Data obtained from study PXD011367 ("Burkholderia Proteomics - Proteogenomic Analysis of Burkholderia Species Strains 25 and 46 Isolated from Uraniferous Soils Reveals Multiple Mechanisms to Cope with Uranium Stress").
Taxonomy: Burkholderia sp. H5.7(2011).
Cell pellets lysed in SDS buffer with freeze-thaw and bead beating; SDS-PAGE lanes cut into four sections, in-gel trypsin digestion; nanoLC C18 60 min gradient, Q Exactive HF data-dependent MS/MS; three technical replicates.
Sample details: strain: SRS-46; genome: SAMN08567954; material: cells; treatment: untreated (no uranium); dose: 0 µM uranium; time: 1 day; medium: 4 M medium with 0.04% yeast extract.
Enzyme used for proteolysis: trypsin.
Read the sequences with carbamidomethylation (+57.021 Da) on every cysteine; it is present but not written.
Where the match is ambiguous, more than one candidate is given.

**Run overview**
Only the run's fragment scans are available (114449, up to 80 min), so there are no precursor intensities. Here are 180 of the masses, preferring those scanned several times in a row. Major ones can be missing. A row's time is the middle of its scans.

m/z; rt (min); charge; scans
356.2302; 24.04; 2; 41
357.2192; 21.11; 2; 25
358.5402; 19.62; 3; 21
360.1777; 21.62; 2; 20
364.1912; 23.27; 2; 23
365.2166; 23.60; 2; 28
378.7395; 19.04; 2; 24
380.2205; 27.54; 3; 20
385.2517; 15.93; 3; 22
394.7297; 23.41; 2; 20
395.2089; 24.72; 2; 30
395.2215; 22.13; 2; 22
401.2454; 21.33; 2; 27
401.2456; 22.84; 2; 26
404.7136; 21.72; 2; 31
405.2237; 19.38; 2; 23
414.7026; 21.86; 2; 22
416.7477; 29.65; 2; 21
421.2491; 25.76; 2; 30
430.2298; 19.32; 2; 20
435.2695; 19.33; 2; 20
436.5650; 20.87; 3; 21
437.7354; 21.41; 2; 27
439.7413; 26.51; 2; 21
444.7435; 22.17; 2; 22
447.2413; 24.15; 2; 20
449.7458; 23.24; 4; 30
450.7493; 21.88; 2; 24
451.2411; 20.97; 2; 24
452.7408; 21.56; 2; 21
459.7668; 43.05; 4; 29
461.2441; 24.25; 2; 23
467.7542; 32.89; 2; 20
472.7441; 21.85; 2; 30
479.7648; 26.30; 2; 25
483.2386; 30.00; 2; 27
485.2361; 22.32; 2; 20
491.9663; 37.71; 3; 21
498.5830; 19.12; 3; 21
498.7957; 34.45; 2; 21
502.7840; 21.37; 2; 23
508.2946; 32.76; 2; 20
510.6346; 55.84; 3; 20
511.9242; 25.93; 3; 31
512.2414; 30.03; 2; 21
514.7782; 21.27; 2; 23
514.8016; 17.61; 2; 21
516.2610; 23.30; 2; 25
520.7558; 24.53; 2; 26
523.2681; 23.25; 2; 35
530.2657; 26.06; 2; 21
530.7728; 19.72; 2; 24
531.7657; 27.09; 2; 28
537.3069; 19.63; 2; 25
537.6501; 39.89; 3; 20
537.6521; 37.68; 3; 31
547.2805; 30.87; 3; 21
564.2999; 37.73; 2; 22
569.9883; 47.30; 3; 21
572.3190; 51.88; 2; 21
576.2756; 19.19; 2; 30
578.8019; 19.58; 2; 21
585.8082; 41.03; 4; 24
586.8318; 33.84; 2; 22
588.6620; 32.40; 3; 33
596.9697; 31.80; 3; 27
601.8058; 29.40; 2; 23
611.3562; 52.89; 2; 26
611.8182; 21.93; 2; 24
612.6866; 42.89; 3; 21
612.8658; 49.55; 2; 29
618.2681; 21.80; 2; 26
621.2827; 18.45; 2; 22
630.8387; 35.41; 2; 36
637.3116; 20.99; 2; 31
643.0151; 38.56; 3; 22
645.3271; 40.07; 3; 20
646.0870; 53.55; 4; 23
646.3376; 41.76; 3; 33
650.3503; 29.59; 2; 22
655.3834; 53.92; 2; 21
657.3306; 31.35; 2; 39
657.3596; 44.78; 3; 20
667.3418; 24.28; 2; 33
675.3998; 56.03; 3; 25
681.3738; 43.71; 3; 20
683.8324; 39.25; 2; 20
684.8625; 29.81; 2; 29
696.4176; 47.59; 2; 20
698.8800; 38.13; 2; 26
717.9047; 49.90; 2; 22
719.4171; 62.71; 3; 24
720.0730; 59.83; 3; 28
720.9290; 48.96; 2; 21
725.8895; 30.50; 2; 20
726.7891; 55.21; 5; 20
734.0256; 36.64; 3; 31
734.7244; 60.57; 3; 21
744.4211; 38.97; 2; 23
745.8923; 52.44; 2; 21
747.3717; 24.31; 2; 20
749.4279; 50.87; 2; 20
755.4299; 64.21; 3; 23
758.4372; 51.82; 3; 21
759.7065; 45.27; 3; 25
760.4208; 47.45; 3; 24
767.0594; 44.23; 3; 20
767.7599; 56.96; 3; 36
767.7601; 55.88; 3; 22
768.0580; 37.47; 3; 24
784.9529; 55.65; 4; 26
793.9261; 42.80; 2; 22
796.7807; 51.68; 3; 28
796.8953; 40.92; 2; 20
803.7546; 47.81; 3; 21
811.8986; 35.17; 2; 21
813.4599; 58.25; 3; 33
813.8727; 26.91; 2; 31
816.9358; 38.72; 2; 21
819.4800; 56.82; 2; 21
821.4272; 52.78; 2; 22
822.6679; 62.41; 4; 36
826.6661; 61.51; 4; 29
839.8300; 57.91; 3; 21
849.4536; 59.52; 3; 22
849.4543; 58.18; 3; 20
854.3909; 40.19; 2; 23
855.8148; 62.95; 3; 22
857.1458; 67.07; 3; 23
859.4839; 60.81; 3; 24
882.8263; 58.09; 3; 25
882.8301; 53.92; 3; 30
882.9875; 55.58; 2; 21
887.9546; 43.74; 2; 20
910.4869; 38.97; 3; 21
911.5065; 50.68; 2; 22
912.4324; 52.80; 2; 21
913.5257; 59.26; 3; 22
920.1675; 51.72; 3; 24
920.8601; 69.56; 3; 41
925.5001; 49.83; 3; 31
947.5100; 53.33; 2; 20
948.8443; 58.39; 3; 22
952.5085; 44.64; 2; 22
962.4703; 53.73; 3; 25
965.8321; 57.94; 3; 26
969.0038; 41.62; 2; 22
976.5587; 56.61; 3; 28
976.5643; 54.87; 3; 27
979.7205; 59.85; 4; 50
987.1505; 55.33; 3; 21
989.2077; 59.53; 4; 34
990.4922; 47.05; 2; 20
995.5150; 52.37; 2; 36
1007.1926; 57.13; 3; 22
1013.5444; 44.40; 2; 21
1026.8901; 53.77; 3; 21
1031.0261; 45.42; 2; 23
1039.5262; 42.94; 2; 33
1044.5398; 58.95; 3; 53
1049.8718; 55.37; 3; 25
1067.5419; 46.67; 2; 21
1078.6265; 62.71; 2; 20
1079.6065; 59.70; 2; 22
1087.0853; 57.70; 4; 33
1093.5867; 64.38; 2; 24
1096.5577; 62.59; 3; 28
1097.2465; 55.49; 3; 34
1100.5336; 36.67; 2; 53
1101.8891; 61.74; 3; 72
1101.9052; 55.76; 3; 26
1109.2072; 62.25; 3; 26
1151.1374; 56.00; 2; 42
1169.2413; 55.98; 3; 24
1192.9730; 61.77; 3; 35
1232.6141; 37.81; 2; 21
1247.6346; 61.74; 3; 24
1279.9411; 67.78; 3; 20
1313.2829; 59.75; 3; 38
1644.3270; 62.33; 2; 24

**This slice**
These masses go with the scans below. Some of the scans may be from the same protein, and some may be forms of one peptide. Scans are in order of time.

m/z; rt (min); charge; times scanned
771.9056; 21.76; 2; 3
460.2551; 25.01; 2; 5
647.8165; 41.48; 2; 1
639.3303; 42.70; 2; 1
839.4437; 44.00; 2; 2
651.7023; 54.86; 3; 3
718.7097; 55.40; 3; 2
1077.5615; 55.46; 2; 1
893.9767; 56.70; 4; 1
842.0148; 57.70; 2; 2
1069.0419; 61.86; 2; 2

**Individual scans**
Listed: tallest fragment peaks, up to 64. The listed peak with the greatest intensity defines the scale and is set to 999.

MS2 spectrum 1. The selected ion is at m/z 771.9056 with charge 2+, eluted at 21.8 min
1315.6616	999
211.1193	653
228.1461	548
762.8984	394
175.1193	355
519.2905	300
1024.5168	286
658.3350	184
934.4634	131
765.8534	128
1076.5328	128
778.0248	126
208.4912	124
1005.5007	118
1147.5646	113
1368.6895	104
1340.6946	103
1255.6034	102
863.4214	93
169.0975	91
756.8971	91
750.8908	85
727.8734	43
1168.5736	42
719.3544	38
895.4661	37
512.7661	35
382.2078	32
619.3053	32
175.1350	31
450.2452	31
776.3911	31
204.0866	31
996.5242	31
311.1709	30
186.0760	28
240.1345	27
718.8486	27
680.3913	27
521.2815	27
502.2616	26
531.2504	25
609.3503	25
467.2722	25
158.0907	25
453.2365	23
Peptide call: ARPAAAAASGAEGSSIR (confidence 99%)
Peaks accounted for:
mz,ion
158.09,y1-NH3
169.10,internal-PA
175.12,y1
211.12,b2-NH3
228.15,b2
240.13,internal-PAA
311.17,internal-PAAA
382.21,internal-PAAAA
450.25,b5-NH3
467.27,b5
502.26,y5-NH3
512.77,b12++
519.29,y5
521.28,b6-NH3
609.35,b7
619.31,b15-H2O++
658.34,y15++
680.39,b8
727.87,y16-NH3++
762.90,p-H2O++
776.39,y8
863.42,y9
895.47,b11
934.46,y10
996.52,a12
1005.50,y11
1024.52,b12
1076.53,y12
1147.56,y13
1168.57,b14
1255.60,b15
1315.66,y15
1340.69,a16
1368.69,b16

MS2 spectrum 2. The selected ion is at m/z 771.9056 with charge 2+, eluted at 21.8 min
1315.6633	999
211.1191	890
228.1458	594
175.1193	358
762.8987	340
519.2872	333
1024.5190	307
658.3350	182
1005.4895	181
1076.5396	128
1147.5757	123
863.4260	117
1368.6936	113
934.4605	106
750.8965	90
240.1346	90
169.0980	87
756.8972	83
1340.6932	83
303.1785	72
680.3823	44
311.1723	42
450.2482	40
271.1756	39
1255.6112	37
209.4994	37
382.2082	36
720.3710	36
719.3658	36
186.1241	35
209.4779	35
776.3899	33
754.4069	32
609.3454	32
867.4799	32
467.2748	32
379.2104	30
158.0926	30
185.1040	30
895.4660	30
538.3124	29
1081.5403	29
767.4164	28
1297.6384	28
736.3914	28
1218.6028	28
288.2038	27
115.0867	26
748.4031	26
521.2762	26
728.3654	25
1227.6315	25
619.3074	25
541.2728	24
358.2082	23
The same precursor as scan 1 and at about the same time. Shared peaks include scan 1's y8, y9, y10, y11, y12, y13, y15 and y15++.
Peptide call: ARPAAAAASGAEGSSIR (confidence 99%)
Peaks accounted for:
mz,ion
158.09,y1-NH3
169.10,internal-PA
175.12,y1
211.12,b2-NH3
228.15,b2
240.13,internal-PAA
271.18,y2-NH3
288.20,y2
311.17,internal-PAAA
358.21,y3-NH3
379.21,b4-NH3
382.21,internal-PAAAA
450.25,b5-NH3
467.27,b5
519.29,y5
521.28,b6-NH3
538.31,b6
541.27,b13++
609.35,b7
619.31,b15-H2O++
658.34,y15++
680.38,b8
719.37,y7
736.39,y16++
762.90,p-H2O++
767.42,b9
776.39,y8
863.43,y9
867.48,a11
895.47,b11
934.46,y10
1005.49,y11
1024.52,b12
1076.54,y12
1081.54,b13
1147.58,y13
1218.60,y14
1255.61,b15
1297.64,y15-H2O
1315.66,y15
1340.69,a16
1368.69,b16

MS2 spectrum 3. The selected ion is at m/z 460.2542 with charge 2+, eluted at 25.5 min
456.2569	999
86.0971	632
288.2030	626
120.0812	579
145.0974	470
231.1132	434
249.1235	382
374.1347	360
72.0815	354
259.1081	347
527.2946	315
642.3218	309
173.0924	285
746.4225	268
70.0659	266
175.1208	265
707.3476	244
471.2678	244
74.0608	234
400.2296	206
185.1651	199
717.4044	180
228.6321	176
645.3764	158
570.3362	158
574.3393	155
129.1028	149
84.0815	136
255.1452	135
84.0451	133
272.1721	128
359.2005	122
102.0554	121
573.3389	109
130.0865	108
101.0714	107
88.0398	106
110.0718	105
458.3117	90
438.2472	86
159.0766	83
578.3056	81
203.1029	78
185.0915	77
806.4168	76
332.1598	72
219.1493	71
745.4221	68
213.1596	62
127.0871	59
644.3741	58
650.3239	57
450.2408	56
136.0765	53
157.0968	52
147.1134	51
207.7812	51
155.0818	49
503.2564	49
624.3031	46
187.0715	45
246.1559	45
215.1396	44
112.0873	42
Peptide call: TTFVAPAGR (confidence 99%)
Peaks accounted for:
mz,ion
70.07,P immonium
72.08,V immonium
74.06,a1
112.09,R-NH3 immonium
120.08,F immonium
175.12,y1
185.09,b2-H2O
203.10,b2
332.16,b3-H2O
400.23,y4
471.27,y5
570.34,y6
717.40,y7

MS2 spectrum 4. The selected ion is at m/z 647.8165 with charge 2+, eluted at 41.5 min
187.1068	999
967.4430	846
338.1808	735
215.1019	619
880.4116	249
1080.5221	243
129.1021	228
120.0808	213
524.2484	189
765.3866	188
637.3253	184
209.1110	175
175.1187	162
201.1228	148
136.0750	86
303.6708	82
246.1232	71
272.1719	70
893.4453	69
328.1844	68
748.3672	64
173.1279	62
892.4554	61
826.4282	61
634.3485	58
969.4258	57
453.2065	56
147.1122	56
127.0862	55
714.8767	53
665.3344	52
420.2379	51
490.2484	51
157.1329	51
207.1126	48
Peptide call: DVLSDQLADYR (confidence 99%)
Peaks accounted for:
mz,ion
136.08,Y immonium
173.13,internal-LS-CO
175.12,y1
187.11,a2
201.12,internal-LS
215.10,b2
328.18,b3
338.18,y2
453.21,y3
524.25,y4
637.33,y5
748.37,y6-NH3
765.39,y6
880.41,y7
967.44,y8
1080.52,y9

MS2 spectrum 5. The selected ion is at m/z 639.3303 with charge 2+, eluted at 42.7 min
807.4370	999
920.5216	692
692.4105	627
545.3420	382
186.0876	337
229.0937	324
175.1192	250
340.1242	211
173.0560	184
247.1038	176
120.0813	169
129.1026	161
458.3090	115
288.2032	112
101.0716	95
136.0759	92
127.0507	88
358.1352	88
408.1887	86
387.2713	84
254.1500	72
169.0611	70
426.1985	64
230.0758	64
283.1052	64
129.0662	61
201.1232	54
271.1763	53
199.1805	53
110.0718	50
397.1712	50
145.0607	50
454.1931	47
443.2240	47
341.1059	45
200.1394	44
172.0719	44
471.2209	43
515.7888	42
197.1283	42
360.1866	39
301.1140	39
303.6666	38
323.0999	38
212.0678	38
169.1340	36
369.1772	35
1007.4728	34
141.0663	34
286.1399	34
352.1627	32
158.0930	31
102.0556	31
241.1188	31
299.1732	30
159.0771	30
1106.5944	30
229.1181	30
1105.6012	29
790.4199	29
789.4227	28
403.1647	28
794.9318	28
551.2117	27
Peptide call: GDGQLDFSAVIR (confidence 99%)
Peaks accounted for:
mz,ion
101.07,Q immonium
120.08,F immonium
141.07,internal-SA-H2O
145.06,a2
158.09,y1-NH3
159.08,internal-SA
173.06,b2
175.12,y1
186.09,internal-GQ
201.12,internal-LD-CO
212.07,b3-H2O
229.12,internal-LD
230.08,b3
271.18,y2-NH3
288.20,y2
299.17,internal-GQL
301.11,internal-DGQ
340.12,b4-H2O
341.11,b4-NH3
358.14,b4
387.27,y3
443.22,a5
454.19,b5-NH3
458.31,y4
471.22,b5
515.79,y9-H2O++
545.34,y5
692.41,y6
789.42,y7-H2O
790.42,y7-H2O isotope
807.44,y7
920.52,y8
1105.60,y10

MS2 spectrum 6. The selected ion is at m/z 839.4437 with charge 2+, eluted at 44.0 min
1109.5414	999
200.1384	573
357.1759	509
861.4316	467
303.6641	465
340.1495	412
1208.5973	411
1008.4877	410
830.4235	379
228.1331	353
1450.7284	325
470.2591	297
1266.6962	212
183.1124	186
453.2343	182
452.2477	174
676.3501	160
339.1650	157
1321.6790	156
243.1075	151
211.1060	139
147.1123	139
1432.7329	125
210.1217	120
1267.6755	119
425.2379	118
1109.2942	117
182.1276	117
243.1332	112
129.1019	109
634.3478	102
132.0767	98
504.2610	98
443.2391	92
Peptide call: QVELVTFGQATELDK (confidence 99%)
Peaks accounted for:
mz,ion
129.10,y1-H2O
147.11,y1
200.14,a2
210.12,b2-H2O
211.11,b2-NH3
228.13,b2
243.13,internal-EL
339.17,b3-H2O
340.15,b3-NH3
357.18,b3
452.25,b4-H2O
453.23,b4-NH3
470.26,b4
504.26,y4
676.35,y6
830.42,p-H2O++
861.43,y8
1008.49,y9
1109.54,y10
1208.60,y11
1321.68,y12
1432.73,y13-H2O
1450.73,y13

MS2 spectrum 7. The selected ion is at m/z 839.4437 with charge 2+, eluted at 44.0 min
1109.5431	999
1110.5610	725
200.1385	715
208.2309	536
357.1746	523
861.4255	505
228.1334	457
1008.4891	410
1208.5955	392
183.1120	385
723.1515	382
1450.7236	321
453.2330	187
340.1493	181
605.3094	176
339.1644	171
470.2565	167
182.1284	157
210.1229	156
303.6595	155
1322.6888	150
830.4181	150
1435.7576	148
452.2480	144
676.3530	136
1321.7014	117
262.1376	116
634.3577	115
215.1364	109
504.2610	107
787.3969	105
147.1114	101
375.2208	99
The same precursor as scan 6 and at about the same time. The peaks in common include scan 6's y4, y6, y8, y9, y10, y11, y12 and y13.
Peptide call: QVELVTFGQATELDK (confidence 99%)
Peaks accounted for:
mz,ion
147.11,y1
200.14,a2
210.12,b2-H2O
228.13,b2
262.14,y2
339.16,b3-H2O
340.15,b3-NH3
357.17,b3
375.22,y3
452.25,b4-H2O
453.23,b4-NH3
470.26,b4
504.26,y4
605.31,y5
676.35,y6
830.42,p-H2O++
861.43,y8
1008.49,y9
1109.54,y10
1208.60,y11
1321.70,y12
1450.72,y13

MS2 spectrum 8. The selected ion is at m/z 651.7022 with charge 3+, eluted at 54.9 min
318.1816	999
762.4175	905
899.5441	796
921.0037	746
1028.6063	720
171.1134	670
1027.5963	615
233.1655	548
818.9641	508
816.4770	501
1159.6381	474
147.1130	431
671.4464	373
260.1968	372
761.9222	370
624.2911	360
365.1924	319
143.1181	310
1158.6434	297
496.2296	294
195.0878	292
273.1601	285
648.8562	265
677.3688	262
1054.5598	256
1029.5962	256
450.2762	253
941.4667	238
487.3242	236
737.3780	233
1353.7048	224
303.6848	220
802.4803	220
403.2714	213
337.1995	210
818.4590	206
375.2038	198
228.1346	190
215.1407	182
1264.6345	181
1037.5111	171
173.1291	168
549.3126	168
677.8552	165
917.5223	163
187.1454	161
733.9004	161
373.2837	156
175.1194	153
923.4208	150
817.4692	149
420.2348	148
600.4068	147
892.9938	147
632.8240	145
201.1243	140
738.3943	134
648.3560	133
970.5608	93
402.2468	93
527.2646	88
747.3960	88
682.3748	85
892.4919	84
Peptide call: IGFIGLGHMGAPMALNLLK (confidence 99%)
Peaks accounted for:
mz,ion
143.12,a2
147.11,y1
171.11,b2
187.15,y3++
195.09,internal-GH
228.13,internal-LN
260.20,y2
318.18,b3
365.19,internal-GLGH
373.28,y3
375.20,internal-GFIG
450.28,y8++
487.32,y4
527.26,internal-PMALN
600.41,y5
632.82,b13-H2O++
648.36,y12++
671.45,y6
733.90,b15++
761.92,y15++
802.48,y7
818.46,y16++
899.54,y8
970.56,y9
1027.60,y10
1028.61,y10 isotope
1054.56,b11
1158.64,y11
1264.63,b13-H2O
1353.70,b14

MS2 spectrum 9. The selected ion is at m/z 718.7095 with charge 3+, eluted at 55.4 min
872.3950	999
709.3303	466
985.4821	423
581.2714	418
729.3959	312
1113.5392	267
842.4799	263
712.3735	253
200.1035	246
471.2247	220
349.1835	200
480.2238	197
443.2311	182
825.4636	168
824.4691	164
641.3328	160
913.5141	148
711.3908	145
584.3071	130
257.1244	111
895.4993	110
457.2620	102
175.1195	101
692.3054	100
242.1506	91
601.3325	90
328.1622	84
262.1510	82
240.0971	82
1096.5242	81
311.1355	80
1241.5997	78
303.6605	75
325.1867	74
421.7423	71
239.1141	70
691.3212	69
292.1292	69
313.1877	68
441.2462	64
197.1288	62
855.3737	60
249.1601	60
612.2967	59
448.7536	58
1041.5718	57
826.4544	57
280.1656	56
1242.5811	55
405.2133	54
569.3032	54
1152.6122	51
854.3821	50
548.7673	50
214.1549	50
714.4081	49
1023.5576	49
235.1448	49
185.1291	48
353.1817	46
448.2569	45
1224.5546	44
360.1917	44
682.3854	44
Peptide call: QPVYLGALAQQLYQTMSSR (confidence 99%)
Peaks accounted for:
mz,ion
175.12,y1
185.13,internal-AL
197.13,internal-PV
200.10,internal-AQ
214.15,internal-QL-CO
242.15,internal-QL
257.12,internal-QQ
262.15,y2
292.13,internal-YQ
313.19,internal-LAQ
325.19,b3
328.16,internal-AQQ
349.18,y3
360.19,internal-PVY
405.21,internal-QLY
441.25,internal-LAQQ
471.22,b4-NH3
480.22,y4
581.27,y5
584.31,b5-NH3
601.33,b5
612.30,y10-H2O++
641.33,b6-NH3
691.32,y6-H2O
692.31,y6-NH3
709.33,y6
711.39,b7-H2O
712.37,b7-NH3
729.40,b7
824.47,b8-H2O
842.48,b8
854.38,y7-H2O
855.37,y7-NH3
872.40,y7
895.50,b9-H2O
913.51,b9
985.48,y8
1023.56,b10-H2O
1041.57,b10
1096.52,y9-NH3
1113.54,y9
1152.61,b11-NH3
1224.55,y10-NH3
1241.60,y10

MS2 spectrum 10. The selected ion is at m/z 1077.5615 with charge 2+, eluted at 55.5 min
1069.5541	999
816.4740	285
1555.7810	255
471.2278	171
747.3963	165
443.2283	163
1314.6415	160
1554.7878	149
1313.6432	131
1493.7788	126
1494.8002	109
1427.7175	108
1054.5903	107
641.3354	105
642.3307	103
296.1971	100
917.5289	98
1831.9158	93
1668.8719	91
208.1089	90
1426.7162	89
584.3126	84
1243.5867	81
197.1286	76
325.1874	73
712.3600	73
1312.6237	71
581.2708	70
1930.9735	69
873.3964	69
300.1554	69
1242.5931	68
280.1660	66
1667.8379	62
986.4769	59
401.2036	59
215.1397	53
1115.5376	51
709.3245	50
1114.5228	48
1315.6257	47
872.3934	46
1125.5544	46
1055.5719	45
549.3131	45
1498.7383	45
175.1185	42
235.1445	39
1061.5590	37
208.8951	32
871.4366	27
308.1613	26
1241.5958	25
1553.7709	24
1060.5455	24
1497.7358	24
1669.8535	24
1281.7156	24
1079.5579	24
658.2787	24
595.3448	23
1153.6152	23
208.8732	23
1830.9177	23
Same neutral mass as scan 9, at another charge and at about the same time. Recurring here: that scan's b3, y1, y5, y6, y7 and y10.
Peptide call: QPVYLGALAQQLYQTMSSR (confidence 90%)
Peaks accounted for:
mz,ion
175.12,y1
208.11,b2-H2O
308.16,b3-NH3
325.19,b3
471.23,b4-NH3
581.27,y5
584.31,b5-NH3
641.34,b6-NH3
709.32,y6
712.36,b7-NH3
872.39,y7
1241.60,y10
1312.62,y11
1553.77,y14

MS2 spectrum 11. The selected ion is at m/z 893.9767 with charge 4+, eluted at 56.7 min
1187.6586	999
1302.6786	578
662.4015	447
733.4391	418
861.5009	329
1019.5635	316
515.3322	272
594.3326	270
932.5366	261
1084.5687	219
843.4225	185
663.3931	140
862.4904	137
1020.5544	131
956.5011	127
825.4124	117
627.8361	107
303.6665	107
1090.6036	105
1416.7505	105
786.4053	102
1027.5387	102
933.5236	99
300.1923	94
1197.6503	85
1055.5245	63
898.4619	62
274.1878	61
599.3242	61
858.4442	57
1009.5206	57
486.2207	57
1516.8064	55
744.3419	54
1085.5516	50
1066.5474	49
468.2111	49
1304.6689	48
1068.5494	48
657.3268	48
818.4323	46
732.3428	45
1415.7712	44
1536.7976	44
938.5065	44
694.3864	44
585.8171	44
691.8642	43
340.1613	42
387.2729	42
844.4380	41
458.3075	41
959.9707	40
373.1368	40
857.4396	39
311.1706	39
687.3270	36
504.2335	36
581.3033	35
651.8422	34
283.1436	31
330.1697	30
Peptide call: SVLSGENGVLAGLGAGATVIDSSTIDPASAQAFGALVR as its M+1 isotope (confidence 99%)
Peaks accounted for:
mz,ion
274.19,y2
300.19,b3
387.27,y3
458.31,y4
515.33,y5
585.82,y12-NH3++
594.33,y12++
651.84,y13++
662.40,y6
687.33,b7
733.44,y7
744.34,b8
825.41,b9-H2O
843.42,b9
861.50,y8
932.54,y9
938.51,b10-H2O
956.50,b10
1009.52,y20++
1019.56,y10
1027.54,b11
1066.55,b12-H2O
1084.57,b12
1090.60,y11
1187.66,y12
1197.65,b13
1302.68,y13
1415.77,y14
1516.81,y15
1536.80,b18-H2O

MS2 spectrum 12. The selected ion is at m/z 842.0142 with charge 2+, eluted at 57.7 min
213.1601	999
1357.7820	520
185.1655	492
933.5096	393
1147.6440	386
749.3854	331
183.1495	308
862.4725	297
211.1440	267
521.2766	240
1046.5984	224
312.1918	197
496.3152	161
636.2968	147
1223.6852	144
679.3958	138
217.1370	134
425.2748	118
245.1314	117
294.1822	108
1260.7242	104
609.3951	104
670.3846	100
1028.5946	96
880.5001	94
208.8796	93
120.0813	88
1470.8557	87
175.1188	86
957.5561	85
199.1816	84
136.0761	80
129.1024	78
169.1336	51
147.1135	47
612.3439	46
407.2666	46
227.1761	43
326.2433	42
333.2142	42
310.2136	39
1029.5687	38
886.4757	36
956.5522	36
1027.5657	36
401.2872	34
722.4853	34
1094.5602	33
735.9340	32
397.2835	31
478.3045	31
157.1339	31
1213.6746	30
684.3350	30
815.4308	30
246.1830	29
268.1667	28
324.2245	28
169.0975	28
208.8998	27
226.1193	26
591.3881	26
Peptide call: IVLPLTLAILDGMSVK (confidence 99%)
Peaks accounted for:
mz,ion
129.10,y1-H2O
147.11,y1
183.15,internal-LP-CO
185.17,a2
199.18,internal-IL-CO
211.14,internal-LP
213.16,b2
227.18,internal-IL
246.18,y2
294.18,internal-PLT-H2O
310.21,internal-VLP
312.19,internal-PLT
326.24,b3
333.21,y3
425.27,internal-LPLT
496.32,internal-PLTLA
521.28,y5
609.40,internal-PLTLAI
636.30,y6
670.38,y13-H2O++
679.40,y13++
735.93,y14++
749.39,y7
862.47,y8
933.51,y9
1028.59,y10-H2O
1029.57,y10-NH3
1046.60,y10
1147.64,y11
1260.72,y12
1357.78,y13
1470.86,y14

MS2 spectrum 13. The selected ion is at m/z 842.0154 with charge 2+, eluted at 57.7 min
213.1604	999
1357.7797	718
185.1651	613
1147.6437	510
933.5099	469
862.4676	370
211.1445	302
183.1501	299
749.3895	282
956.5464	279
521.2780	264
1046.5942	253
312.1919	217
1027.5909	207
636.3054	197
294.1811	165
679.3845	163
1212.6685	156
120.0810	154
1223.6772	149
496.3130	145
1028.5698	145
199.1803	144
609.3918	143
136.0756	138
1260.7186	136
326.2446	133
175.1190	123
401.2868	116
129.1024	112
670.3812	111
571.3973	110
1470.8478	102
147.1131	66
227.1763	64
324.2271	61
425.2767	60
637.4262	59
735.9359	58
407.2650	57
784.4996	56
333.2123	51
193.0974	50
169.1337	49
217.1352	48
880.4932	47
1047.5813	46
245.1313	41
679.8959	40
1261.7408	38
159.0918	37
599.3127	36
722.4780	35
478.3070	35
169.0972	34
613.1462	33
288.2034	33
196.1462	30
Same precursor as scan 12 and at about the same time. The peaks in common include that scan's y8, y9, y10, y11, y12, y13, y14 and y14++.
Peptide call: IVLPLTLAILDGMSVK (confidence 99%)
Peaks accounted for:
mz,ion
129.10,y1-H2O
147.11,y1
183.15,internal-LP-CO
185.17,a2
199.18,internal-IL-CO
211.14,internal-LP
213.16,b2
227.18,internal-IL
294.18,internal-PLT-H2O
312.19,internal-PLT
324.23,internal-LPL
326.24,b3
333.21,y3
425.28,internal-LPLT
496.31,internal-PLTLA
521.28,y5
636.31,y6
637.43,b6
670.38,y13-H2O++
735.94,y14++
749.39,y7
862.47,y8
933.51,y9
1046.59,y10
1147.64,y11
1260.72,y12
1357.78,y13
1470.85,y14

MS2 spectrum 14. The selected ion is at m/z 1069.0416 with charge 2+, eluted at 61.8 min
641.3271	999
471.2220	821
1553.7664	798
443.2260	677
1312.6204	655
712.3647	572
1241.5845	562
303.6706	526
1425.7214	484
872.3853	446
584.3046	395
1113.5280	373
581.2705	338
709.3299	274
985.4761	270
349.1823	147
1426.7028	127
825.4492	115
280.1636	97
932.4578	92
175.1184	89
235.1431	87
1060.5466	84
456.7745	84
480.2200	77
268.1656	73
Against scan 9, the neutral mass is about 17.04 Da lighter. The peaks in common include scan 9's y3, y4, y5, y6, y7, y8, y9 and y10. Shifted by that mass: that scan's b5 to 584.30, b7 to 712.36, b8 to 825.45.
Peptide call: (-17.03)-QPVYLGALAQQLYQTMSSR (confidence 99%)
Peaks accounted for:
mz,ion
175.12,y1
280.16,a3
349.18,y3
443.23,a4
471.22,b4
480.22,y4
581.27,y5
584.30,b5
641.33,b6
709.33,y6
712.36,b7
825.45,b8
872.39,y7
985.48,y8
1113.53,y9
1241.58,y10
1312.62,y11
1425.72,y12
1553.77,y14

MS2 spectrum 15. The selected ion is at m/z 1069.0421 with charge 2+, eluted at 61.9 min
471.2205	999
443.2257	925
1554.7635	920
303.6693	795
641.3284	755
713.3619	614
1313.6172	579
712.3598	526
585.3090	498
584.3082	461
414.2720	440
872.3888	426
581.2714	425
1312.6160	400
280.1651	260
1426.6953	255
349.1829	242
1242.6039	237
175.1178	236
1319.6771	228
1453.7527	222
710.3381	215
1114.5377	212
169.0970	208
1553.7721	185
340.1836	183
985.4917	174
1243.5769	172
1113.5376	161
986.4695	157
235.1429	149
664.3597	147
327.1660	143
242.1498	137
Same precursor as scan 14 and at about the same time. Recurring here: that scan's y1, y3, y5, y7, y8, y9, y11 and y14.
Peptide call: (-17.03)-QPVYLGALAQQLYQTMSSR (confidence 99%)
Peaks accounted for:
mz,ion
175.12,y1
242.15,internal-QL
280.17,a3
349.18,y3
443.23,a4
471.22,b4
581.27,y5
584.31,b5
641.33,b6
712.36,b7
713.36,y12++
872.39,y7
985.49,y8
1113.54,y9
1114.54,y9 isotope
1312.62,y11
1313.62,y11 isotope
1553.77,y14

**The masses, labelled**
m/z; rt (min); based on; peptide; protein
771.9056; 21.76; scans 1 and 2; ARPAAAAASGAEGSSIR; cheA
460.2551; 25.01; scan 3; TTFVAPAGR; purK
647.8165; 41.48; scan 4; DVLSDQLADYR; a variant or close relative of cheA
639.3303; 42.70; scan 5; GDGQLDFSAVIR; 3-hydroxyisobutyrate dehydrogenase (A0A1B4Q2A9)
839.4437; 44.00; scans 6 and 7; QVELVTFGQATELDK; cheA
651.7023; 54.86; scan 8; IGFIGLGHMGAPMALNLLK; 3-hydroxyisobutyrate dehydrogenase (A0A1B4Q2A9)
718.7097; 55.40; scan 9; QPVYLGALAQQLYQTMSSR; 3-hydroxyisobutyrate dehydrogenase (A0A1B4Q2A9)
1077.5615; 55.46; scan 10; QPVYLGALAQQLYQTMSSR; 3-hydroxyisobutyrate dehydrogenase (A0A1B4Q2A9)
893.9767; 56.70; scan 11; SVLSGENGVLAGLGAGATVIDSSTIDPASAQAFGALVR as its M+1 isotope; 3-hydroxyisobutyrate dehydrogenase (A0A1B4Q2A9)
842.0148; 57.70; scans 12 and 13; IVLPLTLAILDGMSVK; cheA
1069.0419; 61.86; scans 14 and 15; (-17.03)-QPVYLGALAQQLYQTMSSR; 3-hydroxyisobutyrate dehydrogenase (A0A1B4Q2A9)

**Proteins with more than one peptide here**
- Scans 1, 2, 4, 6, 7, 12 and 13: 4 peptides of Chemotaxis protein CheA (cheA, A0A8I1ARY2, Burkholderia cepacia) or of its close relatives.
- Scans 5, 8, 9, 10, 11, 14 and 15: 4 peptides of 3-hydroxyisobutyrate dehydrogenase (WT26_31535, A0A1B4Q2A9, Burkholderia cepacia). These scans cover residues 3-21, 73-110 and 260-290 of its 300 residues.